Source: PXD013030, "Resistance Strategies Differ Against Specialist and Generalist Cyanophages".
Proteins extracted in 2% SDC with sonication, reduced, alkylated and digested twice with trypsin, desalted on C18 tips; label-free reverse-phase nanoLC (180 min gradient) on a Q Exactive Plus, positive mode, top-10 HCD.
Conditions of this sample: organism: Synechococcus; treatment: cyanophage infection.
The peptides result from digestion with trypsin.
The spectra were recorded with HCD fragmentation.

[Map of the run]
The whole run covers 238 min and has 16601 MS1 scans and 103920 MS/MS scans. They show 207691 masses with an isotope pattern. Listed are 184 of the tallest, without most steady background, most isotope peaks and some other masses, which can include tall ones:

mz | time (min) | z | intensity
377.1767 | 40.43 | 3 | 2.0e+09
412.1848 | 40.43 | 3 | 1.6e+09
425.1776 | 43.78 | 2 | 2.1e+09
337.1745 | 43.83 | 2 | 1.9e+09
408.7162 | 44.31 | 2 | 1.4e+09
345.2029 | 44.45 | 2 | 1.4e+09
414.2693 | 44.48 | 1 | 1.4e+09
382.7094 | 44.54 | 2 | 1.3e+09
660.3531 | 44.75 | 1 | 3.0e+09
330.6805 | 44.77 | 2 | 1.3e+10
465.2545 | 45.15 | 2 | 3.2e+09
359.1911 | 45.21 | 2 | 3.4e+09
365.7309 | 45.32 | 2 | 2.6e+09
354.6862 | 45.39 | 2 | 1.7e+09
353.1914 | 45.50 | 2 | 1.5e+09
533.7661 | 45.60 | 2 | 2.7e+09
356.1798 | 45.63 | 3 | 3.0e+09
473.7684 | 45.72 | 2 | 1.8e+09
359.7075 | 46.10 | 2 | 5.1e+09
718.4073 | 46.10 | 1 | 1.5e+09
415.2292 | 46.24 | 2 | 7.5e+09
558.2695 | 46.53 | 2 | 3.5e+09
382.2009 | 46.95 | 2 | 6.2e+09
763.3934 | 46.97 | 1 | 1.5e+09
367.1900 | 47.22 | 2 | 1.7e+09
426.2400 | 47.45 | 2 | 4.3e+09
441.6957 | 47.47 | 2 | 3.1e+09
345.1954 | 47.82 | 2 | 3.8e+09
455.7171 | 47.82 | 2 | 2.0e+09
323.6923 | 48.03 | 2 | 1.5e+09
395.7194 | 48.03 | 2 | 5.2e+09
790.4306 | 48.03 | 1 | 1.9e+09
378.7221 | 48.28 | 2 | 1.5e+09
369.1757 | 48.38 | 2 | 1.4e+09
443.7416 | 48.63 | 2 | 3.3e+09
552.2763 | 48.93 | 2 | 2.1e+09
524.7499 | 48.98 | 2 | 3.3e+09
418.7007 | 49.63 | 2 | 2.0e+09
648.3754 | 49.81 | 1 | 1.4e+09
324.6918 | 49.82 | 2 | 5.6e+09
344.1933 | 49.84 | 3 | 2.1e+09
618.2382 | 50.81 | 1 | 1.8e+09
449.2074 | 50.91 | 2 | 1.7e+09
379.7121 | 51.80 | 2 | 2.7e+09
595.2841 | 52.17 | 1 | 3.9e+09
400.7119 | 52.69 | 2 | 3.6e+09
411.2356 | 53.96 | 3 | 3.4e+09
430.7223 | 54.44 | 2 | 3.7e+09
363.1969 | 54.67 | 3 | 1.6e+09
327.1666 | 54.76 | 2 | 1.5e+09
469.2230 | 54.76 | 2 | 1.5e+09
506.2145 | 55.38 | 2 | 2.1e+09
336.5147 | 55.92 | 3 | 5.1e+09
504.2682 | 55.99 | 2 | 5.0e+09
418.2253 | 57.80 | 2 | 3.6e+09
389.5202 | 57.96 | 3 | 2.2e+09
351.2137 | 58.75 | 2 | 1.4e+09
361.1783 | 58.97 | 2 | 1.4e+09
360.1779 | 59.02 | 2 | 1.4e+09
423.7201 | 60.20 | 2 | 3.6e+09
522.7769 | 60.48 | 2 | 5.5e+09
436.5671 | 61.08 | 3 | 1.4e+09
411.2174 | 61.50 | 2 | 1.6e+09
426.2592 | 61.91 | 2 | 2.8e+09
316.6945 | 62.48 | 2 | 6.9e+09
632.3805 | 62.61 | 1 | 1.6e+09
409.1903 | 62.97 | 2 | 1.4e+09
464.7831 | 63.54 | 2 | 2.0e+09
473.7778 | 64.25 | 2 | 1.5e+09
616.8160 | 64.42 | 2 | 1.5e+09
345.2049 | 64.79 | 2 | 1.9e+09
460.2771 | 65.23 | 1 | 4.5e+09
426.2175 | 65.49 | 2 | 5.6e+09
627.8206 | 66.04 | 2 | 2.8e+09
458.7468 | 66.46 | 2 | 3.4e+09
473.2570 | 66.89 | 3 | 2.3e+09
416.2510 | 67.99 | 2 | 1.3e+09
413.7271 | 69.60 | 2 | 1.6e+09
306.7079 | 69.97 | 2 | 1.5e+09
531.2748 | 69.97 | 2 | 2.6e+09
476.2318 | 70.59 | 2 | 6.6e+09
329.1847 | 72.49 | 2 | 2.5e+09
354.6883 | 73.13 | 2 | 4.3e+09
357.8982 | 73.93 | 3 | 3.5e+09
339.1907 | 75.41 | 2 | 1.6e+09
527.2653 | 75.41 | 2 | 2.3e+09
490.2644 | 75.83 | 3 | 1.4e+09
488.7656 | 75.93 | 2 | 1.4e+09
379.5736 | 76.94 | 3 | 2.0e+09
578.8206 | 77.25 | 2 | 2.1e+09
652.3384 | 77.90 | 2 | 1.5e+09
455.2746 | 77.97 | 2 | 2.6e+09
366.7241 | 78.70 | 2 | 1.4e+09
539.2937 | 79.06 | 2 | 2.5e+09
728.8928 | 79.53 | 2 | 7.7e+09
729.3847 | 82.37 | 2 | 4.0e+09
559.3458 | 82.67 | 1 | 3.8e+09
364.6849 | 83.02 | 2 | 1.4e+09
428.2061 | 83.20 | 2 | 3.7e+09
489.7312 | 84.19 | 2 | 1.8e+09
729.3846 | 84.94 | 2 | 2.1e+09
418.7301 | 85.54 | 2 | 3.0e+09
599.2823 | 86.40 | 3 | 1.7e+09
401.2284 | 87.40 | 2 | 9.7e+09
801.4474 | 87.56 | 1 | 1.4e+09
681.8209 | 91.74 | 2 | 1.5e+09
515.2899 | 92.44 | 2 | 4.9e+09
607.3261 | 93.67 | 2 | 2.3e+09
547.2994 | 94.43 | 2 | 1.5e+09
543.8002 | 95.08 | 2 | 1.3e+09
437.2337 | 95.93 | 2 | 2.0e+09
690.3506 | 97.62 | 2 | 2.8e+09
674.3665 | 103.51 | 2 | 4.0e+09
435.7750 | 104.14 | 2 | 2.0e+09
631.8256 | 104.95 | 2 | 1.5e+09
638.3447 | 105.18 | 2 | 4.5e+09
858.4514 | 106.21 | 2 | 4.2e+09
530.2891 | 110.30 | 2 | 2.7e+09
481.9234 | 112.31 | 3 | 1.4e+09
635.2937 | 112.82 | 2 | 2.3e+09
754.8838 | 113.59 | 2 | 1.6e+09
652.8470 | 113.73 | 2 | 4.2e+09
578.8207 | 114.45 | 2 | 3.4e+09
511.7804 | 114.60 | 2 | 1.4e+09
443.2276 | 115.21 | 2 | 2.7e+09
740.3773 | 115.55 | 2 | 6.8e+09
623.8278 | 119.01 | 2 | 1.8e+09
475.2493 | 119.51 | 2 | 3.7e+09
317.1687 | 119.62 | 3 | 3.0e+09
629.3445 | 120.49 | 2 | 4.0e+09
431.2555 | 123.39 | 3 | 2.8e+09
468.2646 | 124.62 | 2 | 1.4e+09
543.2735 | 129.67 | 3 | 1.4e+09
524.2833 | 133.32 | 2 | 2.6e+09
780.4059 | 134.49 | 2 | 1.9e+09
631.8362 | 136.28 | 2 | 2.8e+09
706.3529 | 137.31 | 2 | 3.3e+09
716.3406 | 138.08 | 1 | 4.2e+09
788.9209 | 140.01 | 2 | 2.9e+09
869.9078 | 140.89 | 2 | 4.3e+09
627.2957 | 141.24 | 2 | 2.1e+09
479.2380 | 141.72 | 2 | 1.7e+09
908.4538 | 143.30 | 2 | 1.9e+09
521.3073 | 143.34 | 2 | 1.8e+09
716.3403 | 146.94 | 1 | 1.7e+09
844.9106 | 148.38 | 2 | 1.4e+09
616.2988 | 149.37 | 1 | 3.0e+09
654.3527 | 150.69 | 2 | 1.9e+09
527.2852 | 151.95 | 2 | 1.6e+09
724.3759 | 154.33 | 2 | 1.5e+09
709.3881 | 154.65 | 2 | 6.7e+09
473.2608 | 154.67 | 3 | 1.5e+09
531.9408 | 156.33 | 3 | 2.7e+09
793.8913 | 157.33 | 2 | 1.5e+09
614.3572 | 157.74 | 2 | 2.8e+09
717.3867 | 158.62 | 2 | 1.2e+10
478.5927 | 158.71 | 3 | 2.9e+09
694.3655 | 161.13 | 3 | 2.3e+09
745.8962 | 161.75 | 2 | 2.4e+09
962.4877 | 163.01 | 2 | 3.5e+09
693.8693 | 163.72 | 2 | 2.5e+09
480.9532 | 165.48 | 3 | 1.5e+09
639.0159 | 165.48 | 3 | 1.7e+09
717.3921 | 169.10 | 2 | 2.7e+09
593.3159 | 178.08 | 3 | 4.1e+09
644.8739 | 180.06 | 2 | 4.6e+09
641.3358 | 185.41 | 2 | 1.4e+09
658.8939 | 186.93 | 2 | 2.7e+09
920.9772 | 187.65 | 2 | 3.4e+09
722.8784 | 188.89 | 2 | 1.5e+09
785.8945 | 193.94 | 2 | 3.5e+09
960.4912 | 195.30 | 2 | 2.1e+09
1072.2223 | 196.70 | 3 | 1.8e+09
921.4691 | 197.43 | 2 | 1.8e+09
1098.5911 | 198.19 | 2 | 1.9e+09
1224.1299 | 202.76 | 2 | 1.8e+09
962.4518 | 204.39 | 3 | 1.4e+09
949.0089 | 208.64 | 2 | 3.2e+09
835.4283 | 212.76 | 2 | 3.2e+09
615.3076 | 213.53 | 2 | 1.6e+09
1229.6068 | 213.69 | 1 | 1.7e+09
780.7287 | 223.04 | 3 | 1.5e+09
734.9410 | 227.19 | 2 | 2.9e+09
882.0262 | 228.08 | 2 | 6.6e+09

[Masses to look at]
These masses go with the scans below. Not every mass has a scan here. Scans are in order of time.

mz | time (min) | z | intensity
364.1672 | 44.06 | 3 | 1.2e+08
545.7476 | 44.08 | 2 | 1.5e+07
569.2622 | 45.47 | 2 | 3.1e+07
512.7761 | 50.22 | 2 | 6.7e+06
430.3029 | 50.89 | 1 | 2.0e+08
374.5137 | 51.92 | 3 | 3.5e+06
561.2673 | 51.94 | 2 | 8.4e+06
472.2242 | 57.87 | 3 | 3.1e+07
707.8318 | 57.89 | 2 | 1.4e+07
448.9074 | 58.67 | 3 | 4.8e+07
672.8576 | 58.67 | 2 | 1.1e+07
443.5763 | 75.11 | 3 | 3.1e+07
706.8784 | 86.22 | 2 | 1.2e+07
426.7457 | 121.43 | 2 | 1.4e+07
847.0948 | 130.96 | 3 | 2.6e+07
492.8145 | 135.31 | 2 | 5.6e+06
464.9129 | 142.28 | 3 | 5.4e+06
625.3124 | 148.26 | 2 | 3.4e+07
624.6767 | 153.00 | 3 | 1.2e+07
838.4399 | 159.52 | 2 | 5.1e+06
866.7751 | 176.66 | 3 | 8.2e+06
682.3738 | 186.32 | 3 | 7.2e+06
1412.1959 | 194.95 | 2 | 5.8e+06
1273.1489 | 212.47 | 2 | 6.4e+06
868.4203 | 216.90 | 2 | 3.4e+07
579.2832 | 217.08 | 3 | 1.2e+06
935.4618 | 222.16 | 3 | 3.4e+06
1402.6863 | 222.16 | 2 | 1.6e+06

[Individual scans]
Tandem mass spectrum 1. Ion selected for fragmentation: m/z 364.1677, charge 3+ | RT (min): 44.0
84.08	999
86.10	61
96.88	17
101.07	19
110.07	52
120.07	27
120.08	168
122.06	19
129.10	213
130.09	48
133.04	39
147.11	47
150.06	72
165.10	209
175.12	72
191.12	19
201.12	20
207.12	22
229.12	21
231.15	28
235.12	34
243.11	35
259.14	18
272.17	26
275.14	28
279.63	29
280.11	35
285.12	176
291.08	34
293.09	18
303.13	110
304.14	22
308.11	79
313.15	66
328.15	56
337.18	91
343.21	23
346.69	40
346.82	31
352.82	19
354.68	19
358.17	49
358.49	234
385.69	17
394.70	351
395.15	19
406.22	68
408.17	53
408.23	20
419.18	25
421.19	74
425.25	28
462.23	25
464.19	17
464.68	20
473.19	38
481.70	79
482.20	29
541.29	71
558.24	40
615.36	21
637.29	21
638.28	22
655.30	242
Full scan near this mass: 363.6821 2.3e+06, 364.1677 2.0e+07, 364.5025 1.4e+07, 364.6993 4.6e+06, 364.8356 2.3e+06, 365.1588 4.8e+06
Matches: {"KFC[Carbamidomethyl]PHC[Carbamidomethyl]NK": 0.99}
Peak identities:
  84.08 immonium K-NH3
  110.07 immonium H
  120.08 immonium F
  129.10 y1-H2O+
  130.09 y1-NH3+
  133.04 immonium C(cam)
  147.11 y1+
  259.14 b2-NH3+
  279.63 y4++
  328.15 y5++
  358.17 p-H2O+++
  358.49 p-NH3+++
  395.15 C[Carbamidomethyl]PH internal
  408.17 y6++
  419.18 b3-NH3+
  421.19 y3+
  464.19 b7-NH3++
  473.19 y7-NH3++
  481.70 y7++
  558.24 y4+
  655.30 y5+

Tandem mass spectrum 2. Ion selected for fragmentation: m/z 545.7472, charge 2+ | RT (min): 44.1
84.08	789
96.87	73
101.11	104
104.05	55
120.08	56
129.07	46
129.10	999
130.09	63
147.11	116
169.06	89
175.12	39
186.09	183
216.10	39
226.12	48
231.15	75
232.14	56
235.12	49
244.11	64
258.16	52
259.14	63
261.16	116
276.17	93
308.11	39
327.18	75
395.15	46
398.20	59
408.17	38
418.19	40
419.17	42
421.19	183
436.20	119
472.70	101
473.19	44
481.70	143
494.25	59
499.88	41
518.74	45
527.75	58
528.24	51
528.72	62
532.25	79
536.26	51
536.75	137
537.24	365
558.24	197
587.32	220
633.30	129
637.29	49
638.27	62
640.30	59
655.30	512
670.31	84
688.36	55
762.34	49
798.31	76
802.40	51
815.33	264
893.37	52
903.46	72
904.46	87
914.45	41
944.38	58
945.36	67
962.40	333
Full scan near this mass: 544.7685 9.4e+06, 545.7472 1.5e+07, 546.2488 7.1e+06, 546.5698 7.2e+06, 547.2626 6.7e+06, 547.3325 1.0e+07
The same neutral mass as scan 1, at another charge and at about the same time. Shared peaks include scan 1's y1+, y3+, y4+, y5+, y6++ and y7++.
Matches: {"KFC[Carbamidomethyl]PHC[Carbamidomethyl]NK": 0.90}
Peak identities:
  84.08 immonium K-NH3
  101.11 a1+
  120.08 immonium F
  129.10 y1-H2O+
  130.09 y1-NH3+
  147.11 y1+
  235.12 PH internal
  258.16 b2-H2O+
  259.14 b2-NH3+
  261.16 y2+
  276.17 b2+
  308.11 FC[Carbamidomethyl] internal
  395.15 C[Carbamidomethyl]PH internal
  408.17 y6++
  418.19 b3-H2O+
  419.17 b3-NH3+
  421.19 y3+
  436.20 b3+
  472.70 b7++
  473.19 y7-NH3++
  481.70 y7++
  536.75 p-H2O++
  537.24 p-NH3++
  558.24 y4+
  638.27 y5-NH3+
  655.30 y5+
  670.31 b5+
  798.31 y6-NH3+
  815.33 y6+
  944.38 b7+
  945.36 y7-NH3+
  962.40 y7+

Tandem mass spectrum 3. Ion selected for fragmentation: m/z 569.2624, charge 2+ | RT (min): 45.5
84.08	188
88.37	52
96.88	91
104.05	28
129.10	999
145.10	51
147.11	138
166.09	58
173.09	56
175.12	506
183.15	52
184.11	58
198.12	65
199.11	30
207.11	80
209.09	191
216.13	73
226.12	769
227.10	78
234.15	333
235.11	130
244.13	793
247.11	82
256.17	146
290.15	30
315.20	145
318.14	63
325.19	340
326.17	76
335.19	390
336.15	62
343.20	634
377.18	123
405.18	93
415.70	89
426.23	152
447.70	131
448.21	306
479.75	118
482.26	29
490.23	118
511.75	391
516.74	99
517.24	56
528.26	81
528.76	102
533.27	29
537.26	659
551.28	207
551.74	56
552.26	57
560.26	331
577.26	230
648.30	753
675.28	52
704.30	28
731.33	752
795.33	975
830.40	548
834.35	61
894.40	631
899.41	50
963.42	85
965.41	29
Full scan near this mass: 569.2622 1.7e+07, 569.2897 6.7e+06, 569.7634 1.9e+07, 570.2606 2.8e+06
Matches: {"DKVM[Oxidation]AEASDR": 0.99}
Peak identities:
  84.08 immonium K-NH3
  104.05 immonium M
  175.12 y1+
  216.13 a2+
  226.12 b2-H2O+
  227.10 b2-NH3+
  244.13 b2+
  247.11 VM[Oxidation] internal
  290.15 y2+
  315.20 a3+
  325.19 b3-H2O+
  326.17 b3-NH3+
  343.20 b3+
  377.18 y3+
  415.70 y8-CH4SO++
  426.23 b4-CH4SO+
  447.70 y8++
  448.21 y4+
  479.75 y9-CH4SO++
  490.23 b4+
  511.75 y9++
  537.26 p-CH4SO++
  560.26 p-H2O++
  577.26 y5+
  648.30 y6+
  731.33 y7-CH4SO+
  795.33 y7+
  830.40 y8-CH4SO+
  894.40 y8+
  899.41 b9-CH4SO+
  963.42 b9+

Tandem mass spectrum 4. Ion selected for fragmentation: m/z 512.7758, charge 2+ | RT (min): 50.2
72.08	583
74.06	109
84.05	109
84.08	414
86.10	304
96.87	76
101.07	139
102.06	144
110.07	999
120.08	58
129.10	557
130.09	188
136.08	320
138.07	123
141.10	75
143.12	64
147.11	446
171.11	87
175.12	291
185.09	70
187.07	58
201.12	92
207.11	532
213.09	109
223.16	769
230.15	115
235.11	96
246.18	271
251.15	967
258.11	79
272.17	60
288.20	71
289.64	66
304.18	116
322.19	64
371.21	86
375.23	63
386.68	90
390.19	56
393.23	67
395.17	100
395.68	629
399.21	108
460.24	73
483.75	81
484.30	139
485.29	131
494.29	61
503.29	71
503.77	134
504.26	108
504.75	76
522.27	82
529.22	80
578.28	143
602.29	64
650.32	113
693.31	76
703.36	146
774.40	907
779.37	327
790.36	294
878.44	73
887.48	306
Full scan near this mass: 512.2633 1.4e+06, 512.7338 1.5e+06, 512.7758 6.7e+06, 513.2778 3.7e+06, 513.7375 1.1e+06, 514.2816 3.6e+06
Matches: {"HLAAEQEVK": 0.99}
Peak identities:
  72.08 immonium V
  84.05 immonium E-H2O
  84.08 immonium K-NH3
  86.10 immonium L/I
  101.07 immonium Q
  102.06 immonium E
  110.07 immonium H
  129.10 y1-H2O+
  130.09 y1-NH3+
  147.11 y1+
  223.16 a2+
  246.18 y2+
  251.15 b2+
  258.11 EQ internal
  304.18 b3-H2O+
  322.19 b3+
  390.19 b7++
  393.23 b4+
  503.77 p-H2O++
  504.26 p-NH3++
  522.27 b5+
  650.32 b6+
  703.36 y6+
  774.40 y7+
  779.37 b7+
  878.44 b8+
  887.48 y8+

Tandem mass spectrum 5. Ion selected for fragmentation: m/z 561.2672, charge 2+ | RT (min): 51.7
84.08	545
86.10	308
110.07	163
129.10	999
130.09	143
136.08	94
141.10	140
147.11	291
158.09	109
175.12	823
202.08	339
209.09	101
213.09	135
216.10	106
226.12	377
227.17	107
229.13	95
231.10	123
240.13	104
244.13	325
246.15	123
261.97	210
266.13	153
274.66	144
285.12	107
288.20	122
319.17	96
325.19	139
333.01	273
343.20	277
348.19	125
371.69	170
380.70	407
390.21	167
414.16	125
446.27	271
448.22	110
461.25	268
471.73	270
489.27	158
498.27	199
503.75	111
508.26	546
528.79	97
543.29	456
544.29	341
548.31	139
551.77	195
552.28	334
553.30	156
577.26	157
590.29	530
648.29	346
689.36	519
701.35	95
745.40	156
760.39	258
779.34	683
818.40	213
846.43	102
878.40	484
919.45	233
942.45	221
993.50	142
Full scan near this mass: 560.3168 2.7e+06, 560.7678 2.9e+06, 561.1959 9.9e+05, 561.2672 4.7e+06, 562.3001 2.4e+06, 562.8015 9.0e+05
Against scan 3, this peptide measures about 15.99 Da lighter. Shared peaks include scan 3's b2+, b3+, y1+, y4+, y5+ and y6+. Moved by the same mass, divided by the ion's charge: scan 3's y7+ to 779.34, y8+ to 878.40, y9++ to 503.75.
Matches: {"DKVMAEASDR": 0.99}
Peak identities:
  84.08 immonium K-NH3
  158.09 y1-NH3+
  175.12 y1+
  226.12 b2-H2O+
  244.13 b2+
  325.19 b3-H2O+
  343.20 b3+
  448.22 y4+
  503.75 y9++
  577.26 y5+
  648.29 y6+
  779.34 y7+
  878.40 y8+

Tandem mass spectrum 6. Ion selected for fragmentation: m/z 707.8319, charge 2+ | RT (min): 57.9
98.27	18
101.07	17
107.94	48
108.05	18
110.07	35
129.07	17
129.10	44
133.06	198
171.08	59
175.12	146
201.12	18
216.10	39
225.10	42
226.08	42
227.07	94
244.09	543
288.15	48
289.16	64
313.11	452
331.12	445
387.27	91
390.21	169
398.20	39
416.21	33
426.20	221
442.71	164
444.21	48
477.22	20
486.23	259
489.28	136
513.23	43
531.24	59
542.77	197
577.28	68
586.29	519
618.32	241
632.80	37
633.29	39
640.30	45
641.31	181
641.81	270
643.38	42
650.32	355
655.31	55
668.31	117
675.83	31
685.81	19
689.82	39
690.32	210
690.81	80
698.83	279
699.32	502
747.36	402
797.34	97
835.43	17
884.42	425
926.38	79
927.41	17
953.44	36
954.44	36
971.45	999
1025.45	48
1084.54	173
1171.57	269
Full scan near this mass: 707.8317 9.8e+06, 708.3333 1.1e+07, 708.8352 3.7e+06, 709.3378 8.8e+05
Matches: {"DQSISHEEVTNR": 0.99}
Peak identities:
  101.07 immonium Q
  110.07 immonium H
  175.12 y1+
  201.12 SI internal
  216.10 a2+
  225.10 SH internal
  226.08 b2-H2O+
  227.07 b2-NH3+
  244.09 b2+
  288.15 SIS internal
  289.16 y2+
  313.11 b3-H2O+
  331.12 b3+
  390.21 y3+
  416.21 a4+
  426.20 b4-H2O+
  442.71 y7++
  444.21 b4+
  477.22 y8-H2O++
  486.23 y8++
  489.28 y4+
  513.23 b9++
  531.24 b5+
  542.77 y9++
  577.28 y10-H2O++
  586.29 y10++
  618.32 y5+
  641.31 y11-H2O++
  641.81 y11-NH3++
  650.32 y11++
  698.83 p-H2O++
  699.32 p-NH3++
  747.36 y6+
  797.34 b7+
  884.42 y7+
  926.38 b8+
  953.44 y8-H2O+
  971.45 y8+
  1025.45 b9+
  1084.54 y9+
  1171.57 y10+

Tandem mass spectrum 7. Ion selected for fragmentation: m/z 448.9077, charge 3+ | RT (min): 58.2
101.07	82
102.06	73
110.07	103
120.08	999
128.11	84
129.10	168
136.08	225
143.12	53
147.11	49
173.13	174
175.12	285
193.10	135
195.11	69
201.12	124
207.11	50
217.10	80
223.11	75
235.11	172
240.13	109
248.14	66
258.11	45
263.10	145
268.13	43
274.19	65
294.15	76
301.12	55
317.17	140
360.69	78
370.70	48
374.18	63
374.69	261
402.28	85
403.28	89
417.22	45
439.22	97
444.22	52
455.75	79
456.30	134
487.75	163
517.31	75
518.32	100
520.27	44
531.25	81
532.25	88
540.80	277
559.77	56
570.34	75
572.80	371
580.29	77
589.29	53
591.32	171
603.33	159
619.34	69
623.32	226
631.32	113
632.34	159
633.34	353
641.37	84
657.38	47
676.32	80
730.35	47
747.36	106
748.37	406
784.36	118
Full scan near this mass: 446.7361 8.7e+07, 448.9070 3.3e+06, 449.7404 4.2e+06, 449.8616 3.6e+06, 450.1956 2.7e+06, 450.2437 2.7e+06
Matches: {"VTGISTM[Oxidation]NPPRR": 0.90}
Peak identities:
  173.13 a2+
  175.12 y1+
  201.12 b2+
  240.13 b3-H2O+
  455.75 y8-CH4SO++
  487.75 y8++
  540.80 y10-CH4SO++
  572.80 y10++
  591.32 y11-CH4SO++
  623.32 y11++

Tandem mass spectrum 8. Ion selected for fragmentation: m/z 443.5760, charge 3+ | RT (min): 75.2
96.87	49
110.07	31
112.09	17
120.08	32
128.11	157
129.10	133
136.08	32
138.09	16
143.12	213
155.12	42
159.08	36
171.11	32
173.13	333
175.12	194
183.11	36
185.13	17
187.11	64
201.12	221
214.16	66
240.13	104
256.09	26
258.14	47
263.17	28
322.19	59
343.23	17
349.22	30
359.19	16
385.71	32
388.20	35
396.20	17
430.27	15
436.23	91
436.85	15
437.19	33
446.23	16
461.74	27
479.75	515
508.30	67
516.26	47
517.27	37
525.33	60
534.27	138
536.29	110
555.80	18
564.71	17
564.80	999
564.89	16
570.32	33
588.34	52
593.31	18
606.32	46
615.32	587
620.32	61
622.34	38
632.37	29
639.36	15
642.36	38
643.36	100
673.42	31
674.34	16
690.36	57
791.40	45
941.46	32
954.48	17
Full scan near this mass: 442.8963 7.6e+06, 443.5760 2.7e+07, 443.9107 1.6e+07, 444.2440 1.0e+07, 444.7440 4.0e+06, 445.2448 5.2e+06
Compared with scan 7, this peptide measures about 16.00 Da lighter. The peaks in common include scan 7's b2+ and y1+. Moved by the same mass, divided by the ion's charge: scan 7's y8++ to 479.75, y10++ to 564.80, y11++ to 615.32.
Matches: {"VTGISTMNPPRR": 0.99}
Peak identities:
  112.09 immonium R-NH3
  143.12 GI-CO internal
  159.08 TG internal
  171.11 GI internal
  173.13 a2+
  175.12 y1+
  183.11 b2-H2O+
  201.12 b2+
  240.13 b3-H2O+
  258.14 b3+
  263.17 y4++
  359.19 TGIS internal
  385.71 y6++
  436.23 y7++
  479.75 y8++
  508.30 y4-NH3+
  525.33 y4+
  536.29 y9++
  555.80 y10-H2O++
  564.80 y10++
  606.32 y11-H2O++
  615.32 y11++
  622.34 y5-NH3+
  639.36 y5+
  690.36 b7+
  941.46 y8-NH3+

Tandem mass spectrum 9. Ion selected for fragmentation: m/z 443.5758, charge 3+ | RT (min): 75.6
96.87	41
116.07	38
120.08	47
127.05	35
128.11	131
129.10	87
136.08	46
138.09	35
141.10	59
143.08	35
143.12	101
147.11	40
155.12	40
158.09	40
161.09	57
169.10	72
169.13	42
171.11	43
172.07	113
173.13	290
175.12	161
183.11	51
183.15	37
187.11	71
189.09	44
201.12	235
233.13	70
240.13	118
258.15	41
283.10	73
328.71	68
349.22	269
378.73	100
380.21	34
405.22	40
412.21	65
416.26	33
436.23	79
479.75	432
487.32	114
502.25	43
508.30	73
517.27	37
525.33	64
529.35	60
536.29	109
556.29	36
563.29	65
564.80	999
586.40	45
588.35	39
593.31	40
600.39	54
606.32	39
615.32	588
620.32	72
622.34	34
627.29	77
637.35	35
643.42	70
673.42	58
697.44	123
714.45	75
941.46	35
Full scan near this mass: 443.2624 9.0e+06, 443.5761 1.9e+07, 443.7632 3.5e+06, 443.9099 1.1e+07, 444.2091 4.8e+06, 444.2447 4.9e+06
The same precursor as scan 8 and at about the same time. The peaks in common include that scan's b3+, y1+, y4+, y7++, y8++, y9++, y10++ and y11++.
Matches: {"VTGISTMNPPRR": 0.99}
Peak identities:
  143.12 GI-CO internal
  158.09 y1-NH3+
  161.09 ST-CO internal
  171.11 GI internal
  173.13 a2+
  175.12 y1+
  183.11 b2-H2O+
  189.09 ST internal
  201.12 b2+
  240.13 b3-H2O+
  258.15 b3+
  436.23 y7++
  479.75 y8++
  508.30 y4-NH3+
  525.33 y4+
  536.29 y9++
  556.29 y10-NH3++
  564.80 y10++
  606.32 y11-H2O++
  615.32 y11++
  622.34 y5-NH3+
  941.46 y8-NH3+

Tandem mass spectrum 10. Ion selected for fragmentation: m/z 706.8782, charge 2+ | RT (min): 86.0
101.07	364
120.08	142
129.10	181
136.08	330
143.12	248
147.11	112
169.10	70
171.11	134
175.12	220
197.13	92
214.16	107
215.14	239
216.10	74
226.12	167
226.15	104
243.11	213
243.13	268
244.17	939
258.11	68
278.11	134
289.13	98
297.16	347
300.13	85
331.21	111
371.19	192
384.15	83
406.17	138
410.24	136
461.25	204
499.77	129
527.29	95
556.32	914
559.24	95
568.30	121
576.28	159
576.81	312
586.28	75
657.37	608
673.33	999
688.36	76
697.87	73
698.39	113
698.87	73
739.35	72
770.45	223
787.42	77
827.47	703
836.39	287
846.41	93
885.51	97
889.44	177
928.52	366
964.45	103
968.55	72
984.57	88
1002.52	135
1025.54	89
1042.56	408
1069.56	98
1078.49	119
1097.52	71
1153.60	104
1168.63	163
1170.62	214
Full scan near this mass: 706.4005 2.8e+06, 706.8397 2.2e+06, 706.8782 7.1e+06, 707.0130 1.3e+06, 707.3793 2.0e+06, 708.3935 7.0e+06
Matches: {"IEQNTGLTPQGVR": 0.99}
Peak identities:
  101.07 immonium Q
  175.12 y1+
  215.14 a2+
  243.13 b2+
  331.21 y3+
  371.19 b3+
  556.32 y5+
  576.81 y11-H2O++
  586.28 b5+
  657.37 y6+
  697.87 p-H2O++
  739.35 b7-NH3+
  770.45 y7+
  827.47 y8+
  928.52 y9+
  1025.54 y10-NH3+
  1042.56 y10+
  1153.60 y11-NH3+
  1170.62 y11+

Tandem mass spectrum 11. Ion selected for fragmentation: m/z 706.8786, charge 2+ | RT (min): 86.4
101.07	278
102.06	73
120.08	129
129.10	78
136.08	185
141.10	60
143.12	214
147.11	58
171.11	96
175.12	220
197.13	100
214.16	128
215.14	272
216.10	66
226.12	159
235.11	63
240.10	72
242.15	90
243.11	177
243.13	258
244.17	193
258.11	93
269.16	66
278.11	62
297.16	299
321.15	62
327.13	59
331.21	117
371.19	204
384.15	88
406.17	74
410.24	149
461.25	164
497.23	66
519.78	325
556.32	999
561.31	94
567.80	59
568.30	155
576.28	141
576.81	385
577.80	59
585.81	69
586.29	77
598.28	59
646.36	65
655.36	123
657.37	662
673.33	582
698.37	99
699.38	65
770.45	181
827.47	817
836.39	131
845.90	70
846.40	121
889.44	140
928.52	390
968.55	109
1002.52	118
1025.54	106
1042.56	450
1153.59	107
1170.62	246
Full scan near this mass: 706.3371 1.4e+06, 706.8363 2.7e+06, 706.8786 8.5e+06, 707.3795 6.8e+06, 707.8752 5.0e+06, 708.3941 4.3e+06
Same precursor as scan 10 and at about the same time. The peaks in common include that scan's y3+, y5+, y6+, y7+, y8+, y9+, y10+ and y11+.
Matches: {"IEQNTGLTPQGVR": 0.99}
Peak identities:
  101.07 immonium Q
  102.06 immonium E
  143.12 GL-CO internal
  171.11 GL internal
  175.12 y1+
  215.14 a2+
  216.10 NT internal
  226.12 PQ internal
  240.10 EQ-H2O internal
  243.11 QN internal
  243.13 b2+
  258.11 EQ internal
  331.21 y3+
  371.19 b3+
  556.32 y5+
  576.81 y11-H2O++
  585.81 y11++
  586.29 b5+
  657.37 y6+
  698.37 p-NH3++
  770.45 y7+
  827.47 y8+
  928.52 y9+
  1025.54 y10-NH3+
  1042.56 y10+
  1153.59 y11-NH3+
  1170.62 y11+

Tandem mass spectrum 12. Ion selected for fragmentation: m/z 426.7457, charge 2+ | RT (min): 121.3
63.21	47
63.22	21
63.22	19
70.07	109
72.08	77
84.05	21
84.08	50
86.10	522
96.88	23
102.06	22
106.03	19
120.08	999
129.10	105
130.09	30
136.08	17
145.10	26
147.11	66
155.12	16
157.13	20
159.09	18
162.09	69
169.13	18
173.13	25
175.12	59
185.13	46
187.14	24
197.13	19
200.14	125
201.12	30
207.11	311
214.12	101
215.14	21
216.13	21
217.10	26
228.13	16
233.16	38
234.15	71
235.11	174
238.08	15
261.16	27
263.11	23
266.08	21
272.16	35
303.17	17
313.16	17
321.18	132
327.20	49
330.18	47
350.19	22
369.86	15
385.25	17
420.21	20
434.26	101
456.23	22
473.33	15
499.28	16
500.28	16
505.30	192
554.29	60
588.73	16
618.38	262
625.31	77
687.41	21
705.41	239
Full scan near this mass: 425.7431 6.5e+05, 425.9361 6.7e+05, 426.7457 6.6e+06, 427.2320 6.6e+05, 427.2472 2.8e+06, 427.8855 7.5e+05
Matches: {"FSLALSSK": 0.99}
Peak identities:
  84.08 immonium K-NH3
  86.10 immonium L/I
  120.08 immonium F
  129.10 y1-H2O+
  130.09 y1-NH3+
  147.11 y1+
  157.13 LA-CO internal
  173.13 SL-CO internal
  185.13 LA internal
  201.12 SL internal
  207.11 a2+
  216.13 y2-H2O+
  217.10 b2-H2O+
  234.15 y2+
  235.11 b2+
  272.16 SLA internal
  321.18 y3+
  330.18 b3-H2O+
  385.25 SLAL internal
  434.26 y4+
  505.30 y5+
  618.38 y6+
  687.41 y7-H2O+
  705.41 y7+

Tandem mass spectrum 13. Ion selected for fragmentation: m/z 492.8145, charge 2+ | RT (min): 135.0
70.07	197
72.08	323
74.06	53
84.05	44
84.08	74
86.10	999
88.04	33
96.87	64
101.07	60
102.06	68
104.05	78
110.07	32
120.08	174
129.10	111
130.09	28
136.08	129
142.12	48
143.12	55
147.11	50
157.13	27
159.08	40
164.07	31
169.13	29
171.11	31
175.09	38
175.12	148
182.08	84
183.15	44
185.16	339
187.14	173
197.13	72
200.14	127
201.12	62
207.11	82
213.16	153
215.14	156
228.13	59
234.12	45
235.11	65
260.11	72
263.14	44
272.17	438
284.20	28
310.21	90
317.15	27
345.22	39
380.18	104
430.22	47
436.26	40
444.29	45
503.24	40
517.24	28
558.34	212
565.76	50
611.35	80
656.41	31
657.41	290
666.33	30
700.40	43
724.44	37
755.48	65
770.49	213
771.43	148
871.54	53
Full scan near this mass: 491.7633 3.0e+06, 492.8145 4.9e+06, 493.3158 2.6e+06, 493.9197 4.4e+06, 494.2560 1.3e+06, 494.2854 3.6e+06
Matches: {"LTIVNVVAR": 0.99}
Peak identities:
  72.08 immonium V
  74.06 immonium T
  86.10 immonium L/I
  143.12 VA-CO internal
  171.11 VA internal
  175.12 y1+
  185.16 IV-CO internal
  187.14 a2+
  197.13 b2-H2O+
  213.16 IV internal
  215.14 b2+
  310.21 b3-H2O+
  345.22 y3+
  444.29 y4+
  558.34 y5+
  657.41 y6+
  770.49 y7+
  871.54 y8+

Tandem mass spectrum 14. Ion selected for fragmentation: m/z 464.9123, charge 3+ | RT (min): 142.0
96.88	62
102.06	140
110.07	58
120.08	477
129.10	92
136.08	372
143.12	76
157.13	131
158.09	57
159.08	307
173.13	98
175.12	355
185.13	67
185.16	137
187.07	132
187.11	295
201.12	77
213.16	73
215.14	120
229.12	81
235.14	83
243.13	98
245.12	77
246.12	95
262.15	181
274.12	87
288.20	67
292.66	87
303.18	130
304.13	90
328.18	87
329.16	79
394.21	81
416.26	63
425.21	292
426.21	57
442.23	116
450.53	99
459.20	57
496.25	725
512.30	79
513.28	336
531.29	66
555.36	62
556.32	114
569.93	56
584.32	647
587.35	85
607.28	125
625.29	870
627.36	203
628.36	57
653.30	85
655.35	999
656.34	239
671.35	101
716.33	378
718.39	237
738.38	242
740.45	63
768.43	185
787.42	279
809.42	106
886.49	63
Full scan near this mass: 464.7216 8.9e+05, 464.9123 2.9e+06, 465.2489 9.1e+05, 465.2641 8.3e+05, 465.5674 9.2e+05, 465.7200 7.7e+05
Matches: {"RGDIAAALEAYSR": 0.99}
Peak identities:
  102.06 immonium E
  136.08 immonium Y
  157.13 IA-CO internal
  158.09 y1-NH3+
  175.12 y1+
  185.13 IA internal
  201.12 DI-CO internal
  215.14 LE-CO internal
  229.12 DI internal
  243.13 LE internal
  245.12 y2-NH3+
  262.15 y2+
  292.66 b6++
  328.18 b7++
  329.16 b3+
  425.21 y3+
  496.25 y4+
  513.28 b5+
  556.32 a6+
  584.32 b6+
  607.28 y5-H2O+
  625.29 y5+
  655.35 b7+
  738.38 y6+
  768.43 b8+
  809.42 y7+

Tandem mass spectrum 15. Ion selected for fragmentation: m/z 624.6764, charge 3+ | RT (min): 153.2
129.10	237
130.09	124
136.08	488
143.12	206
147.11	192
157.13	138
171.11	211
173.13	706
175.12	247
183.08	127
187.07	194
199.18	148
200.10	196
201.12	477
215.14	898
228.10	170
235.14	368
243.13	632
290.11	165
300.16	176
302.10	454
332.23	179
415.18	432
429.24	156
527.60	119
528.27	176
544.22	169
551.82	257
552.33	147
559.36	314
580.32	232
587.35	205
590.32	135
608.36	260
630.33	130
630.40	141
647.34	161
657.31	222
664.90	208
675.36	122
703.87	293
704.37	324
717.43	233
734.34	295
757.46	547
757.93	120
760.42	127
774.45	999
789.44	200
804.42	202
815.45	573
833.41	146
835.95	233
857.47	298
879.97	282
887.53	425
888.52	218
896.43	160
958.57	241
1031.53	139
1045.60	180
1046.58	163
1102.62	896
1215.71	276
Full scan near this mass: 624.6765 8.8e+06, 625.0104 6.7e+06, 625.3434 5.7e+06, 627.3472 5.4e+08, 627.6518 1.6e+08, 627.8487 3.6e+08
Matches: {"IEDGELIGSALGSAGGLK[Carbamidomethyl]K": 0.90}
Peak identities:
  129.10 y1-H2O+
  130.09 y1-NH3+
  143.12 IG-CO internal
  147.11 y1+
  171.11 IG internal
  187.07 GE internal
  215.14 a2+
  243.13 b2+
  300.16 GEL internal
  302.10 EDG internal
  332.23 y2+
  415.18 b4+
  544.22 b5+
  551.82 y12++
  559.36 y5+
  608.36 y13++
  630.40 y6+
  657.31 b6+
  664.90 y14++
  717.43 y7+
  757.93 y16++
  774.45 y8+
  815.45 y17++
  879.97 y18++
  887.53 y9+
  958.57 y10+
  1045.60 y11+
  1102.62 y12+
  1215.71 y13+

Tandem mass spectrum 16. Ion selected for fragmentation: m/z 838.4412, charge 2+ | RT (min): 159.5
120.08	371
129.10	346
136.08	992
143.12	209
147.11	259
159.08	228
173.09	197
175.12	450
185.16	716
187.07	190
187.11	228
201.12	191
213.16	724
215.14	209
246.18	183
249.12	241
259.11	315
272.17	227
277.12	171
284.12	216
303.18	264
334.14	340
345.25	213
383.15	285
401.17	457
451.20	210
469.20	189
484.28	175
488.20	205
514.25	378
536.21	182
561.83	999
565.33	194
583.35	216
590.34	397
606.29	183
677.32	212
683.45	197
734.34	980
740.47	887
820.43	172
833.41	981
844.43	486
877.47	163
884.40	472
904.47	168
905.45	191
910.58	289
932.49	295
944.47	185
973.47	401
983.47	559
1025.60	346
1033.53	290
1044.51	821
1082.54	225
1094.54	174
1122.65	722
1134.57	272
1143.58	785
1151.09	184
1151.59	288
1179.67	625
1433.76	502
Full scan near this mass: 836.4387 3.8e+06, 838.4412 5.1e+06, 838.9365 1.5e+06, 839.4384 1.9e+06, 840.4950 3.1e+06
Matches: {"EFGYGPN[Deamidated]AVGPAAVVVK": 0.99}
Peak identities:
  120.08 immonium F
  129.10 y1-H2O+
  136.08 immonium Y
  147.11 y1+
  246.18 y2+
  249.12 a2+
  259.11 b2-H2O+
  277.12 b2+
  284.12 PN[Deamidated]A internal
  334.14 b3+
  345.25 y3+
  536.21 b5-H2O+
  561.83 y12++
  590.34 y13++
  683.45 y7+
  740.47 y8+
  910.58 y10+
  1025.60 y11+
  1122.65 y12+
  1179.67 y13+

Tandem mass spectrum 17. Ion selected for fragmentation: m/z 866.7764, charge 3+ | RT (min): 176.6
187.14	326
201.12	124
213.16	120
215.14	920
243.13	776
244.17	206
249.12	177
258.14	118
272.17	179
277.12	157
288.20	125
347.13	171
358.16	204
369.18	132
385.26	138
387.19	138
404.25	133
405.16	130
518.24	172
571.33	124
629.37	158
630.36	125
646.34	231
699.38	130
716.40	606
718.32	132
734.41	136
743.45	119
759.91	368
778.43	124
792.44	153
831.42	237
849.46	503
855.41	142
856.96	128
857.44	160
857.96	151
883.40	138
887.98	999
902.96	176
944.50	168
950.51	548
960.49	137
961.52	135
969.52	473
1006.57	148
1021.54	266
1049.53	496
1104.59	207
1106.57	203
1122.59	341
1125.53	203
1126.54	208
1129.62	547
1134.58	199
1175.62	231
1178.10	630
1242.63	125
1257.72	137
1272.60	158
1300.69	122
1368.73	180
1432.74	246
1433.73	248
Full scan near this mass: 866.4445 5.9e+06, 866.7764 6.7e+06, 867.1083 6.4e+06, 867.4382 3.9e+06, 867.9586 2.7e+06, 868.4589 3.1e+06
Matches: {"IESGLC[Carbamidomethyl]YPC[Carbamidomethyl]FIKPANLGSSVGISK isolated at M+1": 0.99}
Peak identities:
  201.12 IS internal
  215.14 a2+
  243.13 b2+
  258.14 SGL internal
  369.18 b4-H2O+
  387.19 b4+
  404.25 y4+
  405.16 PC[Carbamidomethyl]F internal
  518.24 PC[Carbamidomethyl]FI internal
  629.37 y13++
  646.34 PC[Carbamidomethyl]FIK internal
  716.40 y8-H2O+
  734.41 y8+
  887.98 y17++
  944.50 y10-NH3+
  969.52 y18++
  1049.53 y19++
  1129.62 y12+
  1134.58 y21++
  1178.10 y22++
  1242.63 y23++
  1257.72 y13+

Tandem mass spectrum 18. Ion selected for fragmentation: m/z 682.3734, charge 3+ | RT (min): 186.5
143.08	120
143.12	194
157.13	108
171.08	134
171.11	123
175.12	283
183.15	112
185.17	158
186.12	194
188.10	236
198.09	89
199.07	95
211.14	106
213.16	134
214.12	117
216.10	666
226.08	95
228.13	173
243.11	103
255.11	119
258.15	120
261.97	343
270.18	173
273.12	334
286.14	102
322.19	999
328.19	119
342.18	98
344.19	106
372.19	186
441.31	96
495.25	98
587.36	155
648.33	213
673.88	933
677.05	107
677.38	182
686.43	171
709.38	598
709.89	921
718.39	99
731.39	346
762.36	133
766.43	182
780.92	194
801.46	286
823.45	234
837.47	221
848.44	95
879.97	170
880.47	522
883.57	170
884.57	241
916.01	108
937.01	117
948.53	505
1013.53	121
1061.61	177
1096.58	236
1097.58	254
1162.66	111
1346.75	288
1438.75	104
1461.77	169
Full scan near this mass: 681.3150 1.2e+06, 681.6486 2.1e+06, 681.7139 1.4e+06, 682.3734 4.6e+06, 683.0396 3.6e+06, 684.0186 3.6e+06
Matches: {"NTGVLVDPSTLFDVQVK[Carbamidomethyl]R": 0.70, "something else": 0.30}
Peak identities:
  175.12 y1+
  185.17 VL-CO internal
  188.10 a2+
  198.09 b2-H2O+
  199.07 b2-NH3+
  213.16 VL internal
  216.10 b2+
  228.13 VQ internal
  255.11 b3-H2O+
  258.15 TGV internal
  270.18 GVL internal
  273.12 b3+
  286.14 PST internal
  328.19 LVD internal
  344.19 a4+
  372.19 b4+
  587.36 y4+
  673.88 y11++
  686.43 y5+
  731.39 y12++
  780.92 y13++
  801.46 y6+
  837.47 y14++
  948.53 y7+
  1061.61 y8+
  1097.58 b11+
  1162.66 y9+
  1346.75 y11+
  1461.77 y12+

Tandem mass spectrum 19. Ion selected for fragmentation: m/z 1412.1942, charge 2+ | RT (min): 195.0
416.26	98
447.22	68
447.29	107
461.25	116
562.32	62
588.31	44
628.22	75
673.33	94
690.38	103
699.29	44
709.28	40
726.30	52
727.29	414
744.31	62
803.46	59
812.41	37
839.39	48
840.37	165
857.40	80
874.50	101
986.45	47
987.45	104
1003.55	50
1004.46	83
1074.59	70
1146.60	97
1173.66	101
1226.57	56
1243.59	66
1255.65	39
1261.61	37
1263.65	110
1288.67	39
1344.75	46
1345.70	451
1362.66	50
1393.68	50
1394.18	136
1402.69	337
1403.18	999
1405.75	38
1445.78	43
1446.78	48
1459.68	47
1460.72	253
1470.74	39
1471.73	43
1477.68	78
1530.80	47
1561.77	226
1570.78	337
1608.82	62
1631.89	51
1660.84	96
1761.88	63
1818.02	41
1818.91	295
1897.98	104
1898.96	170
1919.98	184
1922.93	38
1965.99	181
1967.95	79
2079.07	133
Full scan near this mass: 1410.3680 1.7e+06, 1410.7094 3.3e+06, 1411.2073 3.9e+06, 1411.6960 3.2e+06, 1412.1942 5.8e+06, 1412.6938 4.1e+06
Matches: {"QTGEDNVLFGTVTN[Deamidated]GDVAEAIQDATKK isolated at M+1": 0.90}
Peak identities:
  447.29 y4+
  562.32 y5+
  628.22 b6-NH3+
  690.38 y6+
  726.30 b7-H2O+
  727.29 b7-NH3+
  744.31 b7+
  803.46 y7+
  839.39 b8-H2O+
  840.37 b8-NH3+
  857.40 b8+
  874.50 y8+
  986.45 b9-H2O+
  987.45 b9-NH3+
  1003.55 y9+
  1004.46 b9+
  1074.59 y10+
  1146.60 y22++
  1173.66 y11+
  1243.59 b12-H2O+
  1261.61 b12+
  1288.67 y12+
  1345.70 y13+
  1362.66 b13+
  1402.69 p-H2O++
  1403.18 p-NH3++
  1459.68 b14-H2O+
  1460.72 y14+
  1477.68 b14+
  1561.77 y15+
  1660.84 y16+
  1761.88 y17+
  1818.91 y18+
  1965.99 y19+
  2079.07 y20+

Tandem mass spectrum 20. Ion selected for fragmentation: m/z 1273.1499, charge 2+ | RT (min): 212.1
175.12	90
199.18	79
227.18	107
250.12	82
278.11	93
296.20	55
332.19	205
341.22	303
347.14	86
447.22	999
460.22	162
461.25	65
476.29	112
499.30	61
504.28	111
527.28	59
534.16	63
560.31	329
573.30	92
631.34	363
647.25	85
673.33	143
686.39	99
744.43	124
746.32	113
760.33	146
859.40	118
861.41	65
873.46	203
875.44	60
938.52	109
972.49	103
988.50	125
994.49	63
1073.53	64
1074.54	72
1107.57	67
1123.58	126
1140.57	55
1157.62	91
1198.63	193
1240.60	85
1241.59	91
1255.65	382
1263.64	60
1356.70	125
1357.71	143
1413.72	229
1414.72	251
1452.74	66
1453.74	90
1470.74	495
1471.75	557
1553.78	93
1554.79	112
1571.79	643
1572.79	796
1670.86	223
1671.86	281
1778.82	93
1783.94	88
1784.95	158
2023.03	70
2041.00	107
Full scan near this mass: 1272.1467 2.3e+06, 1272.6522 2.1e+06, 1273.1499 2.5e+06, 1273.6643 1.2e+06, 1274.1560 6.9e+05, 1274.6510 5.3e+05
Matches: unknown

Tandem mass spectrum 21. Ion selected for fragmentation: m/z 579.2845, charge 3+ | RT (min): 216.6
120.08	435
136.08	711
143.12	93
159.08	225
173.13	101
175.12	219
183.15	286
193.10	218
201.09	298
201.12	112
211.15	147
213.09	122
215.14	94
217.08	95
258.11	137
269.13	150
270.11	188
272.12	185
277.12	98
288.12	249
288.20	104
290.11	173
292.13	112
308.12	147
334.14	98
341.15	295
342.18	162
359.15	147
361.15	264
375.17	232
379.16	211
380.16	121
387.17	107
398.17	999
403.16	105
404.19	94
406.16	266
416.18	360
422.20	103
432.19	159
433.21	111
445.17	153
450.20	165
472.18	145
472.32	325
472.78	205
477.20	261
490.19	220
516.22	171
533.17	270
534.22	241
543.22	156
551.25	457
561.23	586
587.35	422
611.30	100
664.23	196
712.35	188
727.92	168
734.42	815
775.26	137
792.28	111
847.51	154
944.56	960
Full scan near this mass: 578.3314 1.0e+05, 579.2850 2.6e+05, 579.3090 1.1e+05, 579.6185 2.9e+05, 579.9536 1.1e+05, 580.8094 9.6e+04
Matches: {"TDSDNMQPLFDAILR": 0.99}
Peak identities:
  120.08 immonium F
  175.12 y1+
  217.08 b2+
  288.20 y2+
  334.14 FDA internal
  472.32 y4+
  472.78 y8++
  587.35 y5+
  664.23 b6+
  734.42 y6+
  775.26 b7-NH3+
  792.28 b7+
  847.51 y7+
  944.56 y8+

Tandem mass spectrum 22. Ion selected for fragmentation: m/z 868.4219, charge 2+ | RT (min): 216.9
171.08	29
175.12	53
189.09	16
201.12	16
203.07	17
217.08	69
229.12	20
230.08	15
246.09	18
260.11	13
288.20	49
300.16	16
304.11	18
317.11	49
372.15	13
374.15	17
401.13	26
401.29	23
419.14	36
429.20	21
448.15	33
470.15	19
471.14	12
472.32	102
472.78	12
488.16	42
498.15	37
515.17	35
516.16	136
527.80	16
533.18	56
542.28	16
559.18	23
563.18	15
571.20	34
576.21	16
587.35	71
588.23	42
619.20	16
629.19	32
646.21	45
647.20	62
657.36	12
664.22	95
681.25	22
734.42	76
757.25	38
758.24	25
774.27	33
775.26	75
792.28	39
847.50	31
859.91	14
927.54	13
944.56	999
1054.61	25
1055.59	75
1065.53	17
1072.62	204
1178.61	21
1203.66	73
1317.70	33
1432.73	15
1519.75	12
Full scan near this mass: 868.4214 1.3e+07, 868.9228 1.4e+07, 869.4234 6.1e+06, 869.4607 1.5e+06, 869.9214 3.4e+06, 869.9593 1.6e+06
Same neutral mass as scan 21, in a different charge state and at about the same time. Shared peaks include that scan's y1+, y2+, y4+, y5+, y6+, y7+, y8+ and y8++.
Matches: {"TDSDNMQPLFDAILR": 0.99}
Peak identities:
  175.12 y1+
  189.09 a2+
  203.07 DS internal
  217.08 b2+
  230.08 DN internal
  246.09 NM internal
  260.11 MQ internal
  288.20 y2+
  300.16 DAI internal
  304.11 b3+
  317.11 SDN internal
  374.15 NMQ internal
  401.13 b4-H2O+
  401.29 y3+
  419.14 b4+
  448.15 SDNM internal
  472.32 y4+
  472.78 y8++
  515.17 b5-H2O+
  516.16 b5-NH3+
  527.80 y9-H2O++
  533.18 b5+
  587.35 y5+
  646.21 b6-H2O+
  647.20 b6-NH3+
  657.36 PLFDAI internal
  664.22 b6+
  734.42 y6+
  774.27 b7-H2O+
  775.26 b7-NH3+
  792.28 b7+
  847.50 y7+
  859.91 p-NH3++
  944.56 y8+
  1054.61 y9-H2O+
  1055.59 y9-NH3+
  1072.62 y9+
  1203.66 y10+
  1317.70 y11+
  1432.73 y12+
  1519.75 y13+

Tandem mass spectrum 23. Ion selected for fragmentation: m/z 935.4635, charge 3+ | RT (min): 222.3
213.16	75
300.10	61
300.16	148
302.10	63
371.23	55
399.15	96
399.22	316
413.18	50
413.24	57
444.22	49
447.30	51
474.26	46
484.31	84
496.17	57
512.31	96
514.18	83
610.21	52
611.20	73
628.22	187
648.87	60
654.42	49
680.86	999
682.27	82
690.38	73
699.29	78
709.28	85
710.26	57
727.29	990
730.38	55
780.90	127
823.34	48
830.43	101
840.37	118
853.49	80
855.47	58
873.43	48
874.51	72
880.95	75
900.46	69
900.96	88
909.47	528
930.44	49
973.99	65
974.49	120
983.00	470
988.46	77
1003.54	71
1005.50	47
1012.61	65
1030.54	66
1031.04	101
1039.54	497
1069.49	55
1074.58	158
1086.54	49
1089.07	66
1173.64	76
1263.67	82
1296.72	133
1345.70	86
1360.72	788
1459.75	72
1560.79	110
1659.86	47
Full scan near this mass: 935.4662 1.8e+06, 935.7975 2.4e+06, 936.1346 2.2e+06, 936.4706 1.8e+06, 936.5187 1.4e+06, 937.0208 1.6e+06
Matches: {"[Gln->pyro-Glu]-QTGEDNVLFGTVTNGDVAEAIQDATKK": 0.99}
Peak identities:
  213.16 VL internal
  300.16 VAE internal
  302.10 GED internal
  399.15 b4+
  447.30 y4+
  496.17 b5-H2O+
  514.18 b5+
  610.21 b6-H2O+
  611.20 b6-NH3+
  628.22 b6+
  690.38 y6+
  699.29 a7+
  709.28 b7-H2O+
  710.26 b7-NH3+
  727.29 b7+
  730.38 y14++
  780.90 y15++
  823.34 b8-NH3+
  830.43 y16++
  840.37 b8+
  874.51 y8+
  880.95 y17++
  900.46 y18-H2O++
  900.96 y18-NH3++
  909.47 y18++
  973.99 y19-H2O++
  974.49 y19-NH3++
  983.00 y19++
  1003.54 y9+
  1030.54 y20-H2O++
  1031.04 y20-NH3++
  1039.54 y20++
  1074.58 y10+
  1089.07 y21++
  1173.64 y11+
  1345.70 y13+
  1459.75 y14+
  1560.79 y15+
  1659.86 y16+

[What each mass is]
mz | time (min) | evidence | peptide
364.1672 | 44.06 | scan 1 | KFC[Carbamidomethyl]PHC[Carbamidomethyl]NK
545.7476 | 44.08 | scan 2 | KFC[Carbamidomethyl]PHC[Carbamidomethyl]NK
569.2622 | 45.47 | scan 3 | DKVM[Oxidation]AEASDR
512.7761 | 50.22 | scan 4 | HLAAEQEVK
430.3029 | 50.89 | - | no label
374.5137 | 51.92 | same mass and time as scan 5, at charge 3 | DKVMAEASDR
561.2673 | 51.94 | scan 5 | DKVMAEASDR
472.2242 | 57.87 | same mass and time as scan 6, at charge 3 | DQSISHEEVTNR
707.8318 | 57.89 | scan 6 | DQSISHEEVTNR
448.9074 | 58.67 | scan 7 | VTGISTM[Oxidation]NPPRR
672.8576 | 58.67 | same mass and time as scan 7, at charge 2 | VTGISTM[Oxidation]NPPRR
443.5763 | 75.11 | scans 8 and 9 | VTGISTMNPPRR
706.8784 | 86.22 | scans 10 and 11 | IEQNTGLTPQGVR
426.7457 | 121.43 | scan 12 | FSLALSSK
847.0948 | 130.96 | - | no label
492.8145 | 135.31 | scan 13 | LTIVNVVAR
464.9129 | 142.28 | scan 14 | RGDIAAALEAYSR
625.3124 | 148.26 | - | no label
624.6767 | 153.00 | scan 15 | IEDGELIGSALGSAGGLK[Carbamidomethyl]K
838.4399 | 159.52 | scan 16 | EFGYGPN[Deamidated]AVGPAAVVVK
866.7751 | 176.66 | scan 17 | IESGLC[Carbamidomethyl]YPC[Carbamidomethyl]FIKPANLGSSVGISK isolated at M+1
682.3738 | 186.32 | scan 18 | NTGVLVDPSTLFDVQVK[Carbamidomethyl]R (uncertain)
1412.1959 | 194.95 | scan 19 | QTGEDNVLFGTVTN[Deamidated]GDVAEAIQDATKK isolated at M+1
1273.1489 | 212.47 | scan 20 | no label
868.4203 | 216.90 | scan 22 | TDSDNMQPLFDAILR
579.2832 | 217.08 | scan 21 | TDSDNMQPLFDAILR
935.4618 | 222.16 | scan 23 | [Gln->pyro-Glu]-QTGEDNVLFGTVTNGDVAEAIQDATKK
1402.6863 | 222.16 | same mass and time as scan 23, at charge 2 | [Gln->pyro-Glu]-QTGEDNVLFGTVTNGDVAEAIQDATKK